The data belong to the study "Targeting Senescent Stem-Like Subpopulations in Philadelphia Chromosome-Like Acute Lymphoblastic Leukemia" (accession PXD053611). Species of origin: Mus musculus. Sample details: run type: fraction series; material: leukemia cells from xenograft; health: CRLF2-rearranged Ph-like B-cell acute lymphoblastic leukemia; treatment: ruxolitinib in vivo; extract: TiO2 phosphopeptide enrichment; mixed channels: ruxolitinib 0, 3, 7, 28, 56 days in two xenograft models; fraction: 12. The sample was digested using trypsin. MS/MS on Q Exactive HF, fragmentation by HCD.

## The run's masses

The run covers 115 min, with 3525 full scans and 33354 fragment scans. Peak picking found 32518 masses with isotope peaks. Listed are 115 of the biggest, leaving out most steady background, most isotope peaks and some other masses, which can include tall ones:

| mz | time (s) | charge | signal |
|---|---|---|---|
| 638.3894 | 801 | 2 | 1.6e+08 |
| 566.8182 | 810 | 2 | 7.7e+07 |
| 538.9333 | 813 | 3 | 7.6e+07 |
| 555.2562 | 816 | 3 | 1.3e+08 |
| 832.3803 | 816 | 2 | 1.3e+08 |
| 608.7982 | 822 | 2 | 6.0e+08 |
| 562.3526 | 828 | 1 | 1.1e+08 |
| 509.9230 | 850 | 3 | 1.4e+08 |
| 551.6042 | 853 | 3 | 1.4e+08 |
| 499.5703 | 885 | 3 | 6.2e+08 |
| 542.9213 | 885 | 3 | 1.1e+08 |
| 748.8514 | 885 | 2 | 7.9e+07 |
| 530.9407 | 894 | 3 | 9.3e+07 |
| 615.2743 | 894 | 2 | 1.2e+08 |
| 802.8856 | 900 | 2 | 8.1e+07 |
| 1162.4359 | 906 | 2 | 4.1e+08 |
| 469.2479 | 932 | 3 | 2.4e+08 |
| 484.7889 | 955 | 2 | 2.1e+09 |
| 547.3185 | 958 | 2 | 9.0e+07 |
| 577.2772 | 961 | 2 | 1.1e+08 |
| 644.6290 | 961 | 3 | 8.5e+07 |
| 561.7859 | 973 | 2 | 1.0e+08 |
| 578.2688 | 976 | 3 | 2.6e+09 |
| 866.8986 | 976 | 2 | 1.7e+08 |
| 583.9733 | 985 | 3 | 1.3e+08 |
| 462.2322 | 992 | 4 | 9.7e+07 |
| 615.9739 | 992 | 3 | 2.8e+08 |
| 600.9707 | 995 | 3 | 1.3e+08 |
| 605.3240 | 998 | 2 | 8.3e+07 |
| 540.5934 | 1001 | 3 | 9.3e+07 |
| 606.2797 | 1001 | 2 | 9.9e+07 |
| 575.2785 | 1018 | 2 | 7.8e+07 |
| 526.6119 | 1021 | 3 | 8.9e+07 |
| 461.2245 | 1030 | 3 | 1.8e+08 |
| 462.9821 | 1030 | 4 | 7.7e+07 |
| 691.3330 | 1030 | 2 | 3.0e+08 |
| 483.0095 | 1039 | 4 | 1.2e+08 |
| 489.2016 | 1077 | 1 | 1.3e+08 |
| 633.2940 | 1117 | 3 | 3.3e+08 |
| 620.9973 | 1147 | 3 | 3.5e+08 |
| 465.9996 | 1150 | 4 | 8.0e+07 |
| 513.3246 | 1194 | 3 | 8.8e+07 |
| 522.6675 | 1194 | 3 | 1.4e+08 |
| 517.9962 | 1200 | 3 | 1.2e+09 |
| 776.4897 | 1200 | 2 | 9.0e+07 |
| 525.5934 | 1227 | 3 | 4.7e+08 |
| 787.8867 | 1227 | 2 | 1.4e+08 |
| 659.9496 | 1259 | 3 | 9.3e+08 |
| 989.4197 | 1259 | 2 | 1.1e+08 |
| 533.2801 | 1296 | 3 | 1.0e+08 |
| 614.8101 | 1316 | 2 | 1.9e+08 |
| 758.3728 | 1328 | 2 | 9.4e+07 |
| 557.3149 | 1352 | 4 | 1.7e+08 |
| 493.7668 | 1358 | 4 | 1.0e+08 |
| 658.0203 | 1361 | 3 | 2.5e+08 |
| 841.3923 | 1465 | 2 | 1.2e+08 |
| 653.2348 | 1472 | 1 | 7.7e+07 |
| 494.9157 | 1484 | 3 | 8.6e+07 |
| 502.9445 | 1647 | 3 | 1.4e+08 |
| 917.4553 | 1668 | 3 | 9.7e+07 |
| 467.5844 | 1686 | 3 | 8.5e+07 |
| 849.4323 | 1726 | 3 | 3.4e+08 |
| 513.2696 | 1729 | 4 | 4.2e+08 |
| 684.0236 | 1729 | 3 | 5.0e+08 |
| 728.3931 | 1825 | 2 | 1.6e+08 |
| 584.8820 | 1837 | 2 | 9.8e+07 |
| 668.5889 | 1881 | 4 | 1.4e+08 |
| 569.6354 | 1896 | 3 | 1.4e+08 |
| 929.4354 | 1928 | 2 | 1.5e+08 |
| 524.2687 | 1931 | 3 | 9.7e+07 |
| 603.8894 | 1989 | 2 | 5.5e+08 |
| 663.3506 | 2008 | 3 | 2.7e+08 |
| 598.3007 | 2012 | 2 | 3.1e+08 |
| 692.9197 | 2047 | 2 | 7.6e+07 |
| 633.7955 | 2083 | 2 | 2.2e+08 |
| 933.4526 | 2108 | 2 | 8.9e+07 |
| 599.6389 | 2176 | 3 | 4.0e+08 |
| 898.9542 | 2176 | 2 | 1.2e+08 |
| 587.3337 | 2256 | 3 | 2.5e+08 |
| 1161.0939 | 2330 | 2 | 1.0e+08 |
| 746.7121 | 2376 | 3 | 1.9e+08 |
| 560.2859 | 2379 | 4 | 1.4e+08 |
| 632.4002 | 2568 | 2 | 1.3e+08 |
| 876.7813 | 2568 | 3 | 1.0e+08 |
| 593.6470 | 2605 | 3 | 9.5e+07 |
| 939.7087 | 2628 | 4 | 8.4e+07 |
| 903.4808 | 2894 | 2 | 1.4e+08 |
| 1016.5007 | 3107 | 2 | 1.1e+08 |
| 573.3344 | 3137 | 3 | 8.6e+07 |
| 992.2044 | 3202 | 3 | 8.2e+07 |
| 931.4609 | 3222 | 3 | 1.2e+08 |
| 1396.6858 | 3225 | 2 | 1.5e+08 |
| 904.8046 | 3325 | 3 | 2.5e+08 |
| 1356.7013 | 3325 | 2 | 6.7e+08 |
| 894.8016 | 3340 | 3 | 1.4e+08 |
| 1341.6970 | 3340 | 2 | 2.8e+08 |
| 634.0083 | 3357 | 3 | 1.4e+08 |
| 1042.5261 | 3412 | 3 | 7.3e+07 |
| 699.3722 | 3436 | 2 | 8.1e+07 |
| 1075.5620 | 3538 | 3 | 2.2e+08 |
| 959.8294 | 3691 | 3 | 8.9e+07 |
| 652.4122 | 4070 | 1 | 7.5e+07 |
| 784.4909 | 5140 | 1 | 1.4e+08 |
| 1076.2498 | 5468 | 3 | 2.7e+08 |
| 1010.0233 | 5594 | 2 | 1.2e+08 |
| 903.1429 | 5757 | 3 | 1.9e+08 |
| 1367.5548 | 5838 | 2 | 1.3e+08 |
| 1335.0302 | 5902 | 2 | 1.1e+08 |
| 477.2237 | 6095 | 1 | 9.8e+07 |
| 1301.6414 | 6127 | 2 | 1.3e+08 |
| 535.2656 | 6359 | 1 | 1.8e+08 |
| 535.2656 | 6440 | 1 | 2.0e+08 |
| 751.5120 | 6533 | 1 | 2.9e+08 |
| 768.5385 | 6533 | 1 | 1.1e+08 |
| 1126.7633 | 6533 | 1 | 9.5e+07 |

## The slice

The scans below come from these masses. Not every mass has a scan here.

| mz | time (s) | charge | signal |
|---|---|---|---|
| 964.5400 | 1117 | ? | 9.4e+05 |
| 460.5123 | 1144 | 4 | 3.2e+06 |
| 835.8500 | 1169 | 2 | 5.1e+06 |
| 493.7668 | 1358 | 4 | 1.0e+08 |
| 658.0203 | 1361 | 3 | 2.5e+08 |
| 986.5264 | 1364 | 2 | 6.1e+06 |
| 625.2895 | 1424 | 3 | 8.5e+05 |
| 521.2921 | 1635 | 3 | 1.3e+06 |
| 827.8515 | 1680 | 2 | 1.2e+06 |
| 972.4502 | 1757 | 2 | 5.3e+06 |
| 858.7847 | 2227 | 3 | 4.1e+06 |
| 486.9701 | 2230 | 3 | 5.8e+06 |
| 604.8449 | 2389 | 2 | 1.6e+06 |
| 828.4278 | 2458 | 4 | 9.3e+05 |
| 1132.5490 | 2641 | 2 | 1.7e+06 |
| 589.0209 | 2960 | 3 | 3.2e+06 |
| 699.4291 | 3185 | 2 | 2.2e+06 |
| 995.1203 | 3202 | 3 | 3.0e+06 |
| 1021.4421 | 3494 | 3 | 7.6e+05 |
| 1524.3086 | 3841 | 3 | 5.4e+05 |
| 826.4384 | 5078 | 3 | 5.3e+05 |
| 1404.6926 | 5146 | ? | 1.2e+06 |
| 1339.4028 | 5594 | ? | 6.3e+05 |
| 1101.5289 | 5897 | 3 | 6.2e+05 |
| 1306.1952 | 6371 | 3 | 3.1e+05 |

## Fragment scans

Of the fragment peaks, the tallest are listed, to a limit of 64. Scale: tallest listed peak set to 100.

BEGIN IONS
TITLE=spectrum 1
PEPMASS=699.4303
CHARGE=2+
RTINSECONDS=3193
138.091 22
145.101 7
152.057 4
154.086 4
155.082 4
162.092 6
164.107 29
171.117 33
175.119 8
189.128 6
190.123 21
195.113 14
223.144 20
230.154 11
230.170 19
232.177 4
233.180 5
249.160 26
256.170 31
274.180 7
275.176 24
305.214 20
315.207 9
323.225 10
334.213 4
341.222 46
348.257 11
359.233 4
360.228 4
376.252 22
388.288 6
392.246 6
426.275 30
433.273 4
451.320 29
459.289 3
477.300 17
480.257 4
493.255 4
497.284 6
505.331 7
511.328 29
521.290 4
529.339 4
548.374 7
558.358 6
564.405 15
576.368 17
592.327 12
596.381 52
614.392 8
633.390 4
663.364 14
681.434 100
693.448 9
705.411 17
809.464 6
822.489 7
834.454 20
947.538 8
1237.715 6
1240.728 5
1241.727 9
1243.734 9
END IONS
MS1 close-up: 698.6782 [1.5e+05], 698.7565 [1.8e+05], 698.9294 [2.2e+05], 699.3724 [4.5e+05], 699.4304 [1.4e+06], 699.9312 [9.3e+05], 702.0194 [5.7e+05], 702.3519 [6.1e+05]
Marked peaks:
451.320,y1
564.405,y2
693.448,y3
822.489,y4
376.252,b1
477.300,b2
576.368,b3
705.411,b4
834.454,b5
947.538,b6
459.289,b2-H2O
558.358,b3-H2O
348.257,a1
548.374,a3
305.214,whole tag
Possible identities:
1. (tmtpro)-ATVEELK(tmtpro) 99%

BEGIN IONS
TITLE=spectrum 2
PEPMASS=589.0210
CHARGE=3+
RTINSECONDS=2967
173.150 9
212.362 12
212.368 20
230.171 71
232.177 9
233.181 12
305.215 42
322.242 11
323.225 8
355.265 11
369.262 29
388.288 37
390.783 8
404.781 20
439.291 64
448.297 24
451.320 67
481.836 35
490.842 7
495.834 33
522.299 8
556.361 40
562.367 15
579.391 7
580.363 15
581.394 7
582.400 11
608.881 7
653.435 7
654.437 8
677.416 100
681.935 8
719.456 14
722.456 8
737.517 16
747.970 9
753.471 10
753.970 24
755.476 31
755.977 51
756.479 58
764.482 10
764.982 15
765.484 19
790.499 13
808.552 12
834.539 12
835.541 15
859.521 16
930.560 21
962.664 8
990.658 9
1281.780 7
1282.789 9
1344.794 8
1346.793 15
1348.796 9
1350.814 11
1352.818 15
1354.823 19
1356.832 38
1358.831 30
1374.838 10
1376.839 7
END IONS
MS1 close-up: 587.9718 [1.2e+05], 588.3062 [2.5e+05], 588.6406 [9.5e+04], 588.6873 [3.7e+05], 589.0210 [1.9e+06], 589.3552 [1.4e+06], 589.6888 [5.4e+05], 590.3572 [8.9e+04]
Marked peaks:
451.320,y1
580.363,y2
677.416,y3
790.499,y4
737.517,b1
369.262,b1++
808.552,b2
404.781,b2++
859.521,y5-H3PO4
930.560,y6-H3PO4
439.291,b3-H3PO4++
990.658,b4-H3PO4
495.834,b4-H3PO4++
608.881,b6-H3PO4++
556.361,parent-H3PO4+++
305.215,whole tag
Possible identities:
1. (tmtpro)-K(tmtpro)AS(ph)LPEK(tmtpro) 99%

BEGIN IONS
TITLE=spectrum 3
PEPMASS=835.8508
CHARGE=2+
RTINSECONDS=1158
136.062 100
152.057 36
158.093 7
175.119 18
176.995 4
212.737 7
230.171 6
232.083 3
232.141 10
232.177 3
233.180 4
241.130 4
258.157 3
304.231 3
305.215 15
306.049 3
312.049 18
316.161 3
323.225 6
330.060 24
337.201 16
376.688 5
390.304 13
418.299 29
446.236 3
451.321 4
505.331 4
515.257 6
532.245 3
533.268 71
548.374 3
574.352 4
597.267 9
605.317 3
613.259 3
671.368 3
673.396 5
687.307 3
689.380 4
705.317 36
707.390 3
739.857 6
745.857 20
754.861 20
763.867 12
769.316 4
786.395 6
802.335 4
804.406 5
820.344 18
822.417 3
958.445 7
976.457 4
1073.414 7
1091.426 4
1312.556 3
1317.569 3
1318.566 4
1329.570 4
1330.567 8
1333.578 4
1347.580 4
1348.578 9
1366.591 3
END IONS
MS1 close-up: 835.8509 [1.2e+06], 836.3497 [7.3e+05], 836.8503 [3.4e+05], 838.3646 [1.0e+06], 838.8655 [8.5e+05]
Marked peaks:
175.119,y1
597.267,y5
769.316,y7
418.299,b1
505.331,b2
158.093,y1-NH3
258.157,y2-CH4SO
446.236,y4-CH4SO
533.268,y5-CH4SO
705.317,y7-CH4SO
820.344,y8-CH4SO
574.352,b3-H3PO4
689.380,b4-H3PO4
804.406,b5-H3PO4
976.457,b7-H3PO4
390.304,a1
305.215,whole tag
Possible identities:
1. (tmtpro)-LSS(ph)DDGDSSTM(ox)R 90%

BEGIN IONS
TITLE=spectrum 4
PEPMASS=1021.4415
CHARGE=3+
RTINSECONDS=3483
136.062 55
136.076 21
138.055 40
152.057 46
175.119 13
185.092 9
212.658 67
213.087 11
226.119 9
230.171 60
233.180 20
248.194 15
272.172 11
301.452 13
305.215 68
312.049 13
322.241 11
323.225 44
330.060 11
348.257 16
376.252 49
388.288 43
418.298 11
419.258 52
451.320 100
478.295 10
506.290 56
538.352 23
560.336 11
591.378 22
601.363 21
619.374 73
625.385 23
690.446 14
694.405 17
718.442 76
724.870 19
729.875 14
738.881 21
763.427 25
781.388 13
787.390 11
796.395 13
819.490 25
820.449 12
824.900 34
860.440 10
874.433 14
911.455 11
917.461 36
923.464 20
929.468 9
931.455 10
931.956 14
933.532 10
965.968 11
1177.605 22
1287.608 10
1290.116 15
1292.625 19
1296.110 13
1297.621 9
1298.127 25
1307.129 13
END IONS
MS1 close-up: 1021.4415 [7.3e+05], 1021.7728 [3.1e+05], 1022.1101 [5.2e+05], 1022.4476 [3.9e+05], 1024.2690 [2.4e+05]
Marked peaks:
451.320,y1
538.352,y2
625.385,y3
419.258,b1
506.290,b2
619.374,b3
718.442,b4
819.490,b5
933.532,b7
1177.605,b9
1292.625,b10
724.870,b11++
694.405,y4-H3PO4
601.363,b3-H2O
781.388,b12-H2O++
824.900,b13-H3PO4++
874.433,b14-H3PO4++
931.455,b15-H3PO4++
478.295,a2
591.378,a3
690.446,a4
305.215,whole tag
931.956,b15-H3PO4++ 13C
Possible identities:
1. (tmtpro)-NSLVTGGEDDRMS(ph)VNSGS(ph)S(ph)SSK(tmtpro) 60%
2. (tmtpro)-NSLVTGGEDDRMS(ph)VNS(ph)GSS(ph)SSK(tmtpro) 30%

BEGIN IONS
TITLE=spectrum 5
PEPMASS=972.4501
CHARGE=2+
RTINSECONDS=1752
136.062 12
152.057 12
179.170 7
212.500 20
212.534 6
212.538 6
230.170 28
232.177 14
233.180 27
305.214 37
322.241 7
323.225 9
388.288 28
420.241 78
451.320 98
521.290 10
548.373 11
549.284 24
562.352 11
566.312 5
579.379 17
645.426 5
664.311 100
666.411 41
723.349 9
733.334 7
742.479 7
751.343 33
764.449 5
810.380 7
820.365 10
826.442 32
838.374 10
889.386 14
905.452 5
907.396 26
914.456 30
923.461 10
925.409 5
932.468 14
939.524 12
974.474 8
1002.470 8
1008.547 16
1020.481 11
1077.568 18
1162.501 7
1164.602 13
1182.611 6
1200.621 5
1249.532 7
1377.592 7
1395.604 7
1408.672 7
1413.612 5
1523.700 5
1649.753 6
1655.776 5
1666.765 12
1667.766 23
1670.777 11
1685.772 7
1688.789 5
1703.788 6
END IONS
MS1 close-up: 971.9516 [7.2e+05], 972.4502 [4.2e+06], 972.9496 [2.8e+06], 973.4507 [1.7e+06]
Marked peaks:
451.320,y1
579.379,y2
666.411,y3
826.442,y4
939.524,y5
1395.604,y9
420.241,b1
549.284,b2
664.311,b3
751.343,b4
838.374,b5
562.352,y2-NH3
1008.547,y6-H3PO4
1182.611,y8-H3PO4
733.334,b4-H2O
820.365,b5-H2O
907.396,b6-H3PO4
1020.481,b7-H3PO4
521.290,a2
723.349,a4
810.380,a5
923.461,parent-H3PO4++
305.214,whole tag
Possible identities:
1. (tmtpro)-DEDSSS(ph)LC(cam)SQK(tmtpro) 98%

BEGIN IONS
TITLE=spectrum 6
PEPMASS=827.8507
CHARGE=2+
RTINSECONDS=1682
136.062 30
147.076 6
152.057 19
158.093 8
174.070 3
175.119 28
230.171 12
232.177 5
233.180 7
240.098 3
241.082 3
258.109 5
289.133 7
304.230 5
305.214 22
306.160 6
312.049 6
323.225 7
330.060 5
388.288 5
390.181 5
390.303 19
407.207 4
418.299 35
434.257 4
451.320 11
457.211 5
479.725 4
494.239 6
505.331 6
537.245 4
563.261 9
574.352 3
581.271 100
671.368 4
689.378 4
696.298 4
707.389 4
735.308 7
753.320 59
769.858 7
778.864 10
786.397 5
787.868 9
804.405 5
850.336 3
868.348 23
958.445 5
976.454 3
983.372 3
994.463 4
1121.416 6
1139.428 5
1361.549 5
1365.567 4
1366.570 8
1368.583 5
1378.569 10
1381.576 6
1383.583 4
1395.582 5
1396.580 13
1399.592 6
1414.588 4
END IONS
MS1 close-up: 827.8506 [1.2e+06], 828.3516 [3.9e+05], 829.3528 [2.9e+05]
Against scan 3, this peptide measures about 16.00 Da lighter. Shared peaks include that scan's b1, b2 and y1. Shifted by that mass: that scan's y5 to 581.271, y7 to 753.320.
Marked peaks:
175.119,y1
306.160,y2
407.207,y3
494.239,y4
581.271,y5
696.298,y6
753.320,y7
868.348,y8
983.372,y9
418.299,b1
505.331,b2
158.093,y1-NH3
289.133,y2-NH3
390.181,y3-NH3
563.261,y5-H2O
735.308,y7-H2O
850.336,y8-H2O
1139.428,y11-H3PO4
574.352,b3-H3PO4
689.378,b4-H3PO4
804.405,b5-H3PO4
976.454,b7-H3PO4
390.303,a1
778.864,parent-H3PO4++
305.214,whole tag
Possible identities:
1. (tmtpro)-LSS(ph)DDGDSSTMR 98%

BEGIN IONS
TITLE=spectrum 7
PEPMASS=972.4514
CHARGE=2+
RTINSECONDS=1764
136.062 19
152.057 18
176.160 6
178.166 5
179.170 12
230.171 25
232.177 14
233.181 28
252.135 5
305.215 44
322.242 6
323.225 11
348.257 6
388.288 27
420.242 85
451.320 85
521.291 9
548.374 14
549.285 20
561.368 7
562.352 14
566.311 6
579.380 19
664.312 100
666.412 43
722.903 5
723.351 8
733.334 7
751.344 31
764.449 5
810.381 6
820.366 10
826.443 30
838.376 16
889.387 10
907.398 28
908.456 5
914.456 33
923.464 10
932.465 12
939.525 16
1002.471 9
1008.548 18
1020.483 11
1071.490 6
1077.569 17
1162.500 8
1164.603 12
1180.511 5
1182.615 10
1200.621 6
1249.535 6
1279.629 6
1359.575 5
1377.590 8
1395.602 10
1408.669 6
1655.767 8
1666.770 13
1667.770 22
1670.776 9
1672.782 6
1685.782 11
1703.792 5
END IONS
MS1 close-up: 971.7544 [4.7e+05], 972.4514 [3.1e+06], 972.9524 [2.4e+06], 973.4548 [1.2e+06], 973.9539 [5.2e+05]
The same precursor as scan 5 and at about the same time. Recurring here: that scan's b3, b4, b5, y1, y2, y3, y4 and y5.
Marked peaks:
451.320,y1
579.380,y2
666.412,y3
826.443,y4
939.525,y5
420.242,b1
549.285,b2
664.312,b3
751.344,b4
838.376,b5
561.368,y2-H2O
562.352,y2-NH3
1008.548,y6-H3PO4
1182.615,y8-H3PO4
733.334,b4-H2O
820.366,b5-H2O
907.398,b6-H3PO4
1020.483,b7-H3PO4
1180.511,b8-H3PO4
521.291,a2
723.351,a4
810.381,a5
923.464,parent-H3PO4++
305.215,whole tag
Possible identities:
1. (tmtpro)-DEDSSS(ph)LC(cam)SQK(tmtpro) 99%

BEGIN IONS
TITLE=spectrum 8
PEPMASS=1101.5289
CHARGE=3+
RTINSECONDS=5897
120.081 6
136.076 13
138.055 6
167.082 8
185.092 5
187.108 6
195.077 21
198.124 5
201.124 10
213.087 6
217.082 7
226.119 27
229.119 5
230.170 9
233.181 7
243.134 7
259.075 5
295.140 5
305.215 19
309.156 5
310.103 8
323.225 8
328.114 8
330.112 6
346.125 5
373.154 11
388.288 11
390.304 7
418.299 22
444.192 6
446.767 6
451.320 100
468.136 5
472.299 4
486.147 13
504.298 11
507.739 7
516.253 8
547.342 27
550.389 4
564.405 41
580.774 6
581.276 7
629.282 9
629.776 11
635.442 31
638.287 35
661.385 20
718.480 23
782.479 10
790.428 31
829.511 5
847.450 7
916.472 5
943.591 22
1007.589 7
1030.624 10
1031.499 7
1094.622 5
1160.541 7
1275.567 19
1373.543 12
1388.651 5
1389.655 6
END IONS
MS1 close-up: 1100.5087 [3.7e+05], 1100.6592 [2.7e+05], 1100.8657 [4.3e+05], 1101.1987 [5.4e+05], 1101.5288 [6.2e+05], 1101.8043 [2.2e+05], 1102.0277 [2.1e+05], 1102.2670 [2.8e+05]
Marked peaks: none made
Possible identities: unassigned

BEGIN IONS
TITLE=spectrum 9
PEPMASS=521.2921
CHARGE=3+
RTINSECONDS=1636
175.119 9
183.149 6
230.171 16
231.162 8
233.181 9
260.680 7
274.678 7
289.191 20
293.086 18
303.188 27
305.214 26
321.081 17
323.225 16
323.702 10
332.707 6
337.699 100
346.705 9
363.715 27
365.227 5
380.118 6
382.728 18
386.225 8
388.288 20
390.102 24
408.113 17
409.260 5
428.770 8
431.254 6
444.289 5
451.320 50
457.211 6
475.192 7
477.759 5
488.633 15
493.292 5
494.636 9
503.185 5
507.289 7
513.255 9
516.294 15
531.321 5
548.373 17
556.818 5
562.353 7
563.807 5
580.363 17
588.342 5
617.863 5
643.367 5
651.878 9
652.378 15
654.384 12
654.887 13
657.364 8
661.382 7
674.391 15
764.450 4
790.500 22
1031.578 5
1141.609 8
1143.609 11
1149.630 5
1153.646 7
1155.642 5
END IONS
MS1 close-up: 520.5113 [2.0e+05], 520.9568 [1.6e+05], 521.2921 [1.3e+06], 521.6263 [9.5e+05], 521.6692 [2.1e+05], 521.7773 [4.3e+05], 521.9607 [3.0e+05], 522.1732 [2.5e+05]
Marked peaks:
451.320,y1
580.363,y2
790.500,y4
231.162,b1++
274.678,b2++
303.188,b3++
562.353,y2-H2O
531.321,b2-NH3
588.342,b3-NH3
674.391,b4-H3PO4
337.699,b4-H3PO4++
386.225,b5-H3PO4++
507.289,b7-H3PO4++
488.633,parent-H3PO4+++
305.214,whole tag
Possible identities:
1. (tmtpro)-RSGS(ph)PLEK(tmtpro) 99%

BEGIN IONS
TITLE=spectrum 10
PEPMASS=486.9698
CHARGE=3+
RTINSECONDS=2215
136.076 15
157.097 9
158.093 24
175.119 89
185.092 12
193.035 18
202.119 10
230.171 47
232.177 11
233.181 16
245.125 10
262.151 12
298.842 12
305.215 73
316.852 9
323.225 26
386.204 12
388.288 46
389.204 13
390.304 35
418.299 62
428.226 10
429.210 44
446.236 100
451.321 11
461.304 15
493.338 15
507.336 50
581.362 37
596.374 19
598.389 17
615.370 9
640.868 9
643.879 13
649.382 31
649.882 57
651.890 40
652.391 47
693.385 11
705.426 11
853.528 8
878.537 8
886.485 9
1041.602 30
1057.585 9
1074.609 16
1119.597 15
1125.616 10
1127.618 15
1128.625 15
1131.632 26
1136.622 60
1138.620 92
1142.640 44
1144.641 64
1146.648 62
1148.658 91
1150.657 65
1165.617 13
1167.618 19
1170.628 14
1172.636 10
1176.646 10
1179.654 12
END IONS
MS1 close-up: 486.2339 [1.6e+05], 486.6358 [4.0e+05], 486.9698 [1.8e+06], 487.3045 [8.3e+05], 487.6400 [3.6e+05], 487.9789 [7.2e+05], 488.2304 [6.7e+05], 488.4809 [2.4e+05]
Marked peaks:
175.119,y1
262.151,y2
446.236,y4
878.537,y5
1041.602,y6
418.299,b1
581.362,b2
507.336,b3++
158.093,y1-NH3
245.125,y2-NH3
428.226,y4-H2O
429.210,y4-NH3
390.304,a1
136.076,Imm-Y
305.215,whole tag
Possible identities:
1. (tmtpro)-IYK(tmtpro)PSSR 98%

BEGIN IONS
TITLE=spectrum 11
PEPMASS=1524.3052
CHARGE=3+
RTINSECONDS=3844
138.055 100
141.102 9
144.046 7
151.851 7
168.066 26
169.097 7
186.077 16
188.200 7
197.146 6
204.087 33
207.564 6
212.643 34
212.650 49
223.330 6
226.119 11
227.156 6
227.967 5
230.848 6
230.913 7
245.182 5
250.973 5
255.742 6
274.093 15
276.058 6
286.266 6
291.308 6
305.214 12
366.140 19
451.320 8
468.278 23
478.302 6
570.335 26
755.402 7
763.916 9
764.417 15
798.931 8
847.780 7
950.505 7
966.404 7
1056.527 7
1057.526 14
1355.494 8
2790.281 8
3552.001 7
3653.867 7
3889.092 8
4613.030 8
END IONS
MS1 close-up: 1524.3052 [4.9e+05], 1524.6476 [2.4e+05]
Marked peaks: none made
Possible identities: no reliable match

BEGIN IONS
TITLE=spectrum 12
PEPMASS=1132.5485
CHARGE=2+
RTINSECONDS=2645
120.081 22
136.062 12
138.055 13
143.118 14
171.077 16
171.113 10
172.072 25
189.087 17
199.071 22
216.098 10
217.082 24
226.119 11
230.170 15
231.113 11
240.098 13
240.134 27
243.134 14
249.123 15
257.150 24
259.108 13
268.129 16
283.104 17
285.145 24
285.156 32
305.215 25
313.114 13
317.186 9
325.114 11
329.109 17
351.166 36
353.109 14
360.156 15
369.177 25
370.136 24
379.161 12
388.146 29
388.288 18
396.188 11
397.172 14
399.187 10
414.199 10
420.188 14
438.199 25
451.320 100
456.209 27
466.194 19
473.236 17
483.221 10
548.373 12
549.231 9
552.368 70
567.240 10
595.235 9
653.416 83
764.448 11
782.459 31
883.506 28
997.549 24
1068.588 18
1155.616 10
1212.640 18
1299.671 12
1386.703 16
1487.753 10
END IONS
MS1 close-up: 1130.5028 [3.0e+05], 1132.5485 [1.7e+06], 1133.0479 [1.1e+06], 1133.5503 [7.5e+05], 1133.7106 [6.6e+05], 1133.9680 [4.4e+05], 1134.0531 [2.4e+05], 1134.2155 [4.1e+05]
Marked peaks:
451.320,y1
552.368,y2
653.416,y3
782.459,y4
883.506,y5
997.549,y6
1068.588,y7
1155.616,y8
1212.640,y9
1299.671,y10
1386.703,y11
1487.753,y12
217.082,b2
388.146,b4
764.448,y4-H2O
199.071,b2-H2O
313.114,b3-H2O
370.136,b4-H2O
483.221,b5-H2O
189.087,a2
143.118,internal GL-CO
171.113,internal GL
172.072,internal NG
216.098,internal NT
231.113,internal FT-H2O
243.134,internal LE
249.123,internal FT
285.156,internal NGL
414.199,internal ENGL
120.081,Imm-F
305.215,whole tag
Possible identities:
1. SENGLEFTSSGSANTETTK(tmtpro) 99%

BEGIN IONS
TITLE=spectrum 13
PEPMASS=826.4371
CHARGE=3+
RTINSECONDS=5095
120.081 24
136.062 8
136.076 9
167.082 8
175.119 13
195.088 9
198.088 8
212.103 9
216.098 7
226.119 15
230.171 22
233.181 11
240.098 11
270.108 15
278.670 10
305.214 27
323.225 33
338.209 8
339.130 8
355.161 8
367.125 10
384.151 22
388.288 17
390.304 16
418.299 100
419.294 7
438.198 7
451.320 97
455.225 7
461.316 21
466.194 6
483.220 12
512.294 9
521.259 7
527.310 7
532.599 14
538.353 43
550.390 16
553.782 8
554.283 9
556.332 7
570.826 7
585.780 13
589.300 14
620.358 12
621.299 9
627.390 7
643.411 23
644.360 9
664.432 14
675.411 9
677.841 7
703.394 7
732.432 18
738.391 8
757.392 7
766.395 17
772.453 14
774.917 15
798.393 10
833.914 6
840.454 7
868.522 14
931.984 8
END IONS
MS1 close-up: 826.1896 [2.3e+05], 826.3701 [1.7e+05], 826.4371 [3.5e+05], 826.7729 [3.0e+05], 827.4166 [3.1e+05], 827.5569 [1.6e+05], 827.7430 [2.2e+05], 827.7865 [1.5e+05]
Marked peaks:
451.320,y1
538.353,y2
675.411,y3
338.209,y3++
418.299,b1
677.841,b8-NH3++
390.304,a1
120.081,Imm-F
305.214,whole tag
Possible identities:
1. (tmtpro)-LC(cam)EIFTRM(ox)FADPHSK(tmtpro) as its M+1 isotope 35%

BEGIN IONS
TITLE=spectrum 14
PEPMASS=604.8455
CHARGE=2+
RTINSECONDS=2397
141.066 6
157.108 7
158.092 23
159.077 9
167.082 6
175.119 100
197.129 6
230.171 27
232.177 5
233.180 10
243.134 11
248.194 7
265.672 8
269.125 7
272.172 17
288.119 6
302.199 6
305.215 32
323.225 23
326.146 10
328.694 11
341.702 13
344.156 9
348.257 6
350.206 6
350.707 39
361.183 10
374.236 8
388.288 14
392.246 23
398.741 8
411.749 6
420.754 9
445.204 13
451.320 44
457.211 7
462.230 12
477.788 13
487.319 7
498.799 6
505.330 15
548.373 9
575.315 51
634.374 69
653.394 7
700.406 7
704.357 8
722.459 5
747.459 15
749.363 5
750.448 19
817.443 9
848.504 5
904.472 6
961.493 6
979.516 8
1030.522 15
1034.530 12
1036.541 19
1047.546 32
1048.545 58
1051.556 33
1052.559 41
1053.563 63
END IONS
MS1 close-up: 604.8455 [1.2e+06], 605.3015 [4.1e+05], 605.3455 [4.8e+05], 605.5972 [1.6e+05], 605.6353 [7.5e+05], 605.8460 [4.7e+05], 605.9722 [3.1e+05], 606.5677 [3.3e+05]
Marked peaks:
175.119,y1
361.183,y3
462.230,y4
575.315,y5
704.357,y6
817.443,y7
392.246,b1
505.330,b2
634.374,b3
747.459,b4
848.504,b5
157.108,y1-H2O
158.092,y1-NH3
344.156,y3-NH3
445.204,y4-NH3
487.319,b2-H2O
288.119,internal TGE
305.215,whole tag
Possible identities:
1. (tmtpro)-SLEITGER 99%

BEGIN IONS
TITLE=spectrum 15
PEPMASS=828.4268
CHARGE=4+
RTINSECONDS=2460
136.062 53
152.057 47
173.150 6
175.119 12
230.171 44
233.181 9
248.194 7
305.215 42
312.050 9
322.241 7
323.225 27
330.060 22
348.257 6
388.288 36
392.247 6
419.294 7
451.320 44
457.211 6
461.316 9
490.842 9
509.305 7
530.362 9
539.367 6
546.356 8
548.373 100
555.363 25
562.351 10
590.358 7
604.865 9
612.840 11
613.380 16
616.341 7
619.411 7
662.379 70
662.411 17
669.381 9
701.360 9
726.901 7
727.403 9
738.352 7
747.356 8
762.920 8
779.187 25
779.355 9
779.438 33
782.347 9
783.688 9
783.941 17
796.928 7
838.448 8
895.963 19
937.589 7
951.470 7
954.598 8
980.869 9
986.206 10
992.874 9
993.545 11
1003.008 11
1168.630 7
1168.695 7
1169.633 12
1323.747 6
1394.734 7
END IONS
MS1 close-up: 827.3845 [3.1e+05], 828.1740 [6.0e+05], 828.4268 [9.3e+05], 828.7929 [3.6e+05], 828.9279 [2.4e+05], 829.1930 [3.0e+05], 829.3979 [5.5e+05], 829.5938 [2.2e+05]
Marked peaks:
451.320,y1
548.373,y2
490.842,y3++
555.363,y4++
662.411,y6++
461.316,b1
590.358,b2
604.865,b5++
1323.747,b6
662.379,b6++
726.901,b7++
530.362,y2-H2O
546.356,y4-H2O++
796.928,b9-H3PO4++
305.215,whole tag
727.403,b7++ 13C
Possible identities:
1. (tmtpro)-REGK(tmtpro)EDEAS(ph)T(ph)DVDEK(tmtpro)PK(tmtpro) as its M+1 isotope 99%

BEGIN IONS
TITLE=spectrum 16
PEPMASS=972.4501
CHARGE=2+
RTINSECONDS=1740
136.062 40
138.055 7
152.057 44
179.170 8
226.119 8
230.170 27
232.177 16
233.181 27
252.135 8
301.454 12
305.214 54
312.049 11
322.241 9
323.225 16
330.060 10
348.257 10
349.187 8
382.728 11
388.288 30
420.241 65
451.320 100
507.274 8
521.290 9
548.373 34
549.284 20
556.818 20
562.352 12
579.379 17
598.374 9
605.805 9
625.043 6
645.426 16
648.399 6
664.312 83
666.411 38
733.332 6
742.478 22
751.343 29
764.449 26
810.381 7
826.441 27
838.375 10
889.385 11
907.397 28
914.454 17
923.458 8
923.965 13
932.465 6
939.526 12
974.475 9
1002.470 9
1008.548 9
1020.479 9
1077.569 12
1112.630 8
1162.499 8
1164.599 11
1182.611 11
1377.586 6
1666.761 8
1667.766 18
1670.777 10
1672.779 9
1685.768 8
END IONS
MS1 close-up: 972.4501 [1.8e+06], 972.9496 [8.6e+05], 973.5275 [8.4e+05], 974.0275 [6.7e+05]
The same precursor as scan 5 and at about the same time. Recurring here: scan 5's b3, b4, b5, y1, y2, y3, y4 and y5.
Marked peaks:
451.320,y1
579.379,y2
666.411,y3
826.441,y4
939.526,y5
420.241,b1
549.284,b2
664.312,b3
751.343,b4
838.375,b5
562.352,y2-NH3
648.399,y3-H2O
1008.548,y6-H3PO4
1182.611,y8-H3PO4
733.332,b4-H2O
907.397,b6-H3PO4
1020.479,b7-H3PO4
521.290,a2
810.381,a5
923.458,parent-H3PO4++
305.214,whole tag
923.965,parent-H3PO4++ 13C
Possible identities:
1. (tmtpro)-DEDSSS(ph)LC(cam)SQK(tmtpro) 98%

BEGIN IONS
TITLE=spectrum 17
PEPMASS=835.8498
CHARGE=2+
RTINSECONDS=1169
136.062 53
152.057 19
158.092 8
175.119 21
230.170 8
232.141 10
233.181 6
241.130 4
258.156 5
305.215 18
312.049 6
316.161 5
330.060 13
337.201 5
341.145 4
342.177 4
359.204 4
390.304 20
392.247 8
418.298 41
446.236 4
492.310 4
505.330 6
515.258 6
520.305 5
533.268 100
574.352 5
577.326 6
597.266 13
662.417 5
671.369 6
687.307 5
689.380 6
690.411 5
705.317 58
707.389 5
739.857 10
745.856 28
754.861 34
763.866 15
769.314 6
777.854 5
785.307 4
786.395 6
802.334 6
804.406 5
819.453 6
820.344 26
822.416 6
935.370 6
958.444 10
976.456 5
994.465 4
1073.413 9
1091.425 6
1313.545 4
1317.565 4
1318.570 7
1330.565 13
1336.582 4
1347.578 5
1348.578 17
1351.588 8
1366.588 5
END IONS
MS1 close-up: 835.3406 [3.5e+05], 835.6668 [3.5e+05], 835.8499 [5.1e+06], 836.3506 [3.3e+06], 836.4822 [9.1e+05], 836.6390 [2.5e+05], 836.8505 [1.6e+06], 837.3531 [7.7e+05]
The same precursor as scan 3 and at about the same time. The peaks in common include scan 3's b1, b2, y1, y5 and y7.
Marked peaks:
175.119,y1
597.266,y5
769.314,y7
418.298,b1
505.330,b2
158.092,y1-NH3
258.156,y2-CH4SO
359.204,y3-CH4SO
446.236,y4-CH4SO
533.268,y5-CH4SO
705.317,y7-CH4SO
820.344,y8-CH4SO
935.370,y9-CH4SO
574.352,b3-H3PO4
689.380,b4-H3PO4
804.406,b5-H3PO4
976.456,b7-H3PO4
390.304,a1
305.215,whole tag
Possible identities:
1. (tmtpro)-LSS(ph)DDGDSSTM(ox)R 98%

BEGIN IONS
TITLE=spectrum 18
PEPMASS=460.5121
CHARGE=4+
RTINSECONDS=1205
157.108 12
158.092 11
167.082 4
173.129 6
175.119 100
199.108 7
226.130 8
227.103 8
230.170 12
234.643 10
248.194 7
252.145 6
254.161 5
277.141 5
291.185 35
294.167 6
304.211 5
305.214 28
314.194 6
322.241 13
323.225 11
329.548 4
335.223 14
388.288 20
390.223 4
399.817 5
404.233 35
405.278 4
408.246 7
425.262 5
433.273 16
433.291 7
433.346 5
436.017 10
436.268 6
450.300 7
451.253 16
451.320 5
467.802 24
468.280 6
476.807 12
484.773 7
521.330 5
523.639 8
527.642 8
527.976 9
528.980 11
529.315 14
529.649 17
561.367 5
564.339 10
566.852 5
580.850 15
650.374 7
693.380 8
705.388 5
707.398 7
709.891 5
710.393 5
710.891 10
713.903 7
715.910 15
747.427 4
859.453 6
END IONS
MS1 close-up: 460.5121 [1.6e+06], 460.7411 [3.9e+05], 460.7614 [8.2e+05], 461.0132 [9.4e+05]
Marked peaks:
175.119,y1
468.280,y3
234.643,y3++
291.185,y4++
404.233,y6++
433.273,b1
433.291,b2++
157.108,y1-H2O
158.092,y1-NH3
314.194,y2-NH3
451.253,y3-NH3
226.130,y3-NH3++
564.339,y4-NH3
693.380,y5-NH3
467.802,b3-H3PO4++
580.850,b5-H3PO4++
405.278,a1
436.017,parent-H3PO4++++
199.108,internal PE-CO
227.103,internal PE
294.167,internal HR
305.214,whole tag
436.268,parent-H3PO4++++ 13C
Possible identities:
1. (tmtpro)-QK(tmtpro)S(ph)PEIHRR 99%

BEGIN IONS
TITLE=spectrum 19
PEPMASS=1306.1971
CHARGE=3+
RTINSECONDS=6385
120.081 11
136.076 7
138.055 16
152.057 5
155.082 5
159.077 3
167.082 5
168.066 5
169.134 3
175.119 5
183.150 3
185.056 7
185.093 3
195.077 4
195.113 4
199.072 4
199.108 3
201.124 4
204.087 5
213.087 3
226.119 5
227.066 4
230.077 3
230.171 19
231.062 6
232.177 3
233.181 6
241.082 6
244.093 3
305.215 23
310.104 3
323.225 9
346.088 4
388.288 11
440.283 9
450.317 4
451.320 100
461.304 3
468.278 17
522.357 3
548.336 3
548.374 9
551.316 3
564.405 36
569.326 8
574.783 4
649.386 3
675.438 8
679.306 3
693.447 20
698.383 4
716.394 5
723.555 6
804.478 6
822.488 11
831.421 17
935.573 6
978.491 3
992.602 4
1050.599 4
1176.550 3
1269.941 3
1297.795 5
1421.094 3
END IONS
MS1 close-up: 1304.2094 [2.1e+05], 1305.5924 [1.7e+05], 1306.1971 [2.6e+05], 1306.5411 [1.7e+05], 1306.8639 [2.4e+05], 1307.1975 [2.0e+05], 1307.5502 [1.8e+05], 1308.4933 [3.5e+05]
Marked peaks: none made
Possible identities: unidentified

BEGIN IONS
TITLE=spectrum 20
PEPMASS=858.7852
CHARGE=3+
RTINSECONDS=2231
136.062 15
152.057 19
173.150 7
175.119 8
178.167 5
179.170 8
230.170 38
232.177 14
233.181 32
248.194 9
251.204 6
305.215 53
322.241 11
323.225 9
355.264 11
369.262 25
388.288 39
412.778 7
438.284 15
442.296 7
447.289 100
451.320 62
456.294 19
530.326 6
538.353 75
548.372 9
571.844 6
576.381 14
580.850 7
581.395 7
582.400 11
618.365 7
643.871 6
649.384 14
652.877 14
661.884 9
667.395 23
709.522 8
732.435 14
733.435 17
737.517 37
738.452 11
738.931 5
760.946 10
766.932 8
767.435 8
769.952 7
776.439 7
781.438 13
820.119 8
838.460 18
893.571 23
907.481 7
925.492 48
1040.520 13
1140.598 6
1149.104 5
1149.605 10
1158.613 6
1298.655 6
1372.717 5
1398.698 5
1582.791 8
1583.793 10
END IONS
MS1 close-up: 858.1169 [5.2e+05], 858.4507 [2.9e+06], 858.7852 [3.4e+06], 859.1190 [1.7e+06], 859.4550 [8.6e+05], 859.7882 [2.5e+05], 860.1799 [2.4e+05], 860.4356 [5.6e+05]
Marked peaks:
451.320,y1
538.353,y2
667.395,y3
781.438,y4
838.460,y5
925.492,y6
1040.520,y7
1398.698,y11
1582.791,y13
737.517,b1
369.262,b1++
412.778,b2++
649.384,y3-H2O
907.481,y6-H2O
893.571,b3-H3PO4
447.289,b3-H3PO4++
1158.613,b5-NH3
618.365,b7-H3PO4++
661.884,b8-H3PO4++
709.522,a1
305.215,whole tag
1583.793,y13 13C
Possible identities:
1. (tmtpro)-K(tmtpro)SS(ph)PSTGSLDSGNESK(tmtpro) as its M+1 isotope 95%

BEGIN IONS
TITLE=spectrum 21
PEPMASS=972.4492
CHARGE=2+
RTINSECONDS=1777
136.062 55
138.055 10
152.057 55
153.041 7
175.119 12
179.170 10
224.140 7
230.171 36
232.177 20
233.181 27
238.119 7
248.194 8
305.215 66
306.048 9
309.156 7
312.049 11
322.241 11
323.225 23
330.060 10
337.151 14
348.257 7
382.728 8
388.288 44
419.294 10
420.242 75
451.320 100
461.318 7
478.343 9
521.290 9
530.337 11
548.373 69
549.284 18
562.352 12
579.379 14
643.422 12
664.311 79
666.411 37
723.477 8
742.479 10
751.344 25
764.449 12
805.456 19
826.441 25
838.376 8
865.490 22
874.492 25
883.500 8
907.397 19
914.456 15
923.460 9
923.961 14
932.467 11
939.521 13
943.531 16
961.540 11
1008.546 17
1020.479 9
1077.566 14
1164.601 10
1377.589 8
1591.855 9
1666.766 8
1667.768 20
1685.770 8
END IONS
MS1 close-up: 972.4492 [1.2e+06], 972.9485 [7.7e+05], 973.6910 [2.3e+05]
The same precursor as scan 5 and at about the same time. Recurring here: that scan's b3, b4, b5, y1, y2, y3, y4 and y5.
Marked peaks:
451.320,y1
579.379,y2
666.411,y3
826.441,y4
939.521,y5
420.242,b1
549.284,b2
664.311,b3
751.344,b4
838.376,b5
562.352,y2-NH3
1008.546,y6-H3PO4
907.397,b6-H3PO4
1020.479,b7-H3PO4
521.290,a2
923.460,parent-H3PO4++
305.215,whole tag
923.961,parent-H3PO4++ 13C
Possible identities:
1. (tmtpro)-DEDSSS(ph)LC(cam)SQK(tmtpro) 98%

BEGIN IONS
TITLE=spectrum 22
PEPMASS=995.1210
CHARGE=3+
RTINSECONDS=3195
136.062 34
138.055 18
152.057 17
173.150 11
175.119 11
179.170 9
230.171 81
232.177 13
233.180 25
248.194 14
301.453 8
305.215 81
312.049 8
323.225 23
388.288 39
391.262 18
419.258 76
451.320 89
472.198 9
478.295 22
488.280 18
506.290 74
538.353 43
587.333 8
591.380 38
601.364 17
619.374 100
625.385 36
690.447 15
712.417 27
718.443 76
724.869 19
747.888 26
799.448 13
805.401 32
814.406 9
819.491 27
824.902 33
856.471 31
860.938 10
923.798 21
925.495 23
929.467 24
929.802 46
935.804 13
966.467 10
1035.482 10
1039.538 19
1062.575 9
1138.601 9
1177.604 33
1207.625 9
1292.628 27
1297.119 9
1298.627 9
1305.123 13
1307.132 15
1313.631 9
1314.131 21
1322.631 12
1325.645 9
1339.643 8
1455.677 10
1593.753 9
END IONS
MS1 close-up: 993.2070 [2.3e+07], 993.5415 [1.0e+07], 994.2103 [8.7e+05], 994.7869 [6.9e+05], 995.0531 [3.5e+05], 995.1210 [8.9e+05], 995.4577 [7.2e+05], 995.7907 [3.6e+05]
Marked peaks:
451.320,y1
538.353,y2
625.385,y3
712.417,y4
799.448,y5
856.471,y6
419.258,b1
506.290,b2
619.374,b3
718.443,b4
819.491,b5
1062.575,b8
1177.604,b9
1292.628,b10
724.869,b11++
925.495,y7-H3PO4
1039.538,y8-H3PO4
1138.601,y9-H3PO4
488.280,b2-H2O
601.364,b3-H2O
824.902,b13-H3PO4++
391.262,a1
478.295,a2
591.380,a3
690.447,a4
305.215,whole tag
Possible identities:
1. (tmtpro)-NSLVTGGEDDRMS(ph)VNS(ph)GSSSSK(tmtpro) as its M+1 isotope 99%

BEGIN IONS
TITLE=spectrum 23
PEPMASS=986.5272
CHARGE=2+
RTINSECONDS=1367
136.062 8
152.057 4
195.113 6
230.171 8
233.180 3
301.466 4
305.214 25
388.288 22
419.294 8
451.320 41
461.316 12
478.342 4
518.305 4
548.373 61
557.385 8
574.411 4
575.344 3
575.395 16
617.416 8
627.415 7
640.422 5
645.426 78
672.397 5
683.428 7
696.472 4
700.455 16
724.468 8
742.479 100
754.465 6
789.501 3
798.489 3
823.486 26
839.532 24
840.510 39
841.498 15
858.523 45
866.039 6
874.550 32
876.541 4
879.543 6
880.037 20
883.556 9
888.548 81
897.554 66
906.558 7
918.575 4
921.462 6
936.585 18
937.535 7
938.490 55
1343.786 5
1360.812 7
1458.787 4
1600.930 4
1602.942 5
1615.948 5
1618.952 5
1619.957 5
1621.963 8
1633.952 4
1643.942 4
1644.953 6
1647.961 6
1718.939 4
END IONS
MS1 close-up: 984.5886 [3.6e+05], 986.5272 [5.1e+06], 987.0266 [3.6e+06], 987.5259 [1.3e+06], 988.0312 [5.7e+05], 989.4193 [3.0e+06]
Marked peaks:
451.320,y1
548.373,y2
645.426,y3
742.479,y4
839.532,y5
936.585,y6
461.316,b1
617.416,b2
627.415,y3-H2O
724.468,y4-H2O
700.455,b3-H3PO4
938.490,b5-H3PO4
937.535,parent-H3PO4++
195.113,internal PP
305.214,whole tag
Possible identities:
1. (tmtpro)-RRT(ph)AS(ph)PPPPPK(tmtpro) 99%

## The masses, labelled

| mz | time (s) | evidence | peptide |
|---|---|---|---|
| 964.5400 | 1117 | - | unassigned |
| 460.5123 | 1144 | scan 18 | (tmtpro)-QK(tmtpro)S(ph)PEIHRR |
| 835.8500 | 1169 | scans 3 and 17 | (tmtpro)-LSS(ph)DDGDSSTM(ox)R |
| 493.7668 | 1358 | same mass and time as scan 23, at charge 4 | (tmtpro)-RRT(ph)AS(ph)PPPPPK(tmtpro) |
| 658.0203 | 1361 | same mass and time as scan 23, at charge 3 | (tmtpro)-RRT(ph)AS(ph)PPPPPK(tmtpro) |
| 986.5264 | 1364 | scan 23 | (tmtpro)-RRT(ph)AS(ph)PPPPPK(tmtpro) |
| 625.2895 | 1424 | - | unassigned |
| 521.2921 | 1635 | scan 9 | (tmtpro)-RSGS(ph)PLEK(tmtpro) |
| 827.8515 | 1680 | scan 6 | (tmtpro)-LSS(ph)DDGDSSTMR |
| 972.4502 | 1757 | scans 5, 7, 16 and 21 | (tmtpro)-DEDSSS(ph)LC(cam)SQK(tmtpro) |
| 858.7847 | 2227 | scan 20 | (tmtpro)-K(tmtpro)SS(ph)PSTGSLDSGNESK(tmtpro) as its M+1 isotope |
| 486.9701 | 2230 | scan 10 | (tmtpro)-IYK(tmtpro)PSSR |
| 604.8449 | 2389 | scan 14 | (tmtpro)-SLEITGER |
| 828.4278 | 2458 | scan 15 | (tmtpro)-REGK(tmtpro)EDEAS(ph)T(ph)DVDEK(tmtpro)PK(tmtpro) as its M+1 isotope |
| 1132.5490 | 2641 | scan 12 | SENGLEFTSSGSANTETTK(tmtpro) |
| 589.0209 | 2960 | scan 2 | (tmtpro)-K(tmtpro)AS(ph)LPEK(tmtpro) |
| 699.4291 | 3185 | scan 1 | (tmtpro)-ATVEELK(tmtpro) |
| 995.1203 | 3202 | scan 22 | (tmtpro)-NSLVTGGEDDRMS(ph)VNS(ph)GSSSSK(tmtpro) as its M+1 isotope |
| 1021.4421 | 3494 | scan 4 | (tmtpro)-NSLVTGGEDDRMS(ph)VNSGS(ph)S(ph)SSK(tmtpro) (site uncertain) |
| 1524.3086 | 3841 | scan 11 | unassigned |
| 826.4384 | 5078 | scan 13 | (tmtpro)-LC(cam)EIFTRM(ox)FADPHSK(tmtpro) as its M+1 isotope (only a guess) |
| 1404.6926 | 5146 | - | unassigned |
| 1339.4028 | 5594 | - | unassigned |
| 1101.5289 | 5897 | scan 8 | unassigned |
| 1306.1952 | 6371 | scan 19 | unassigned |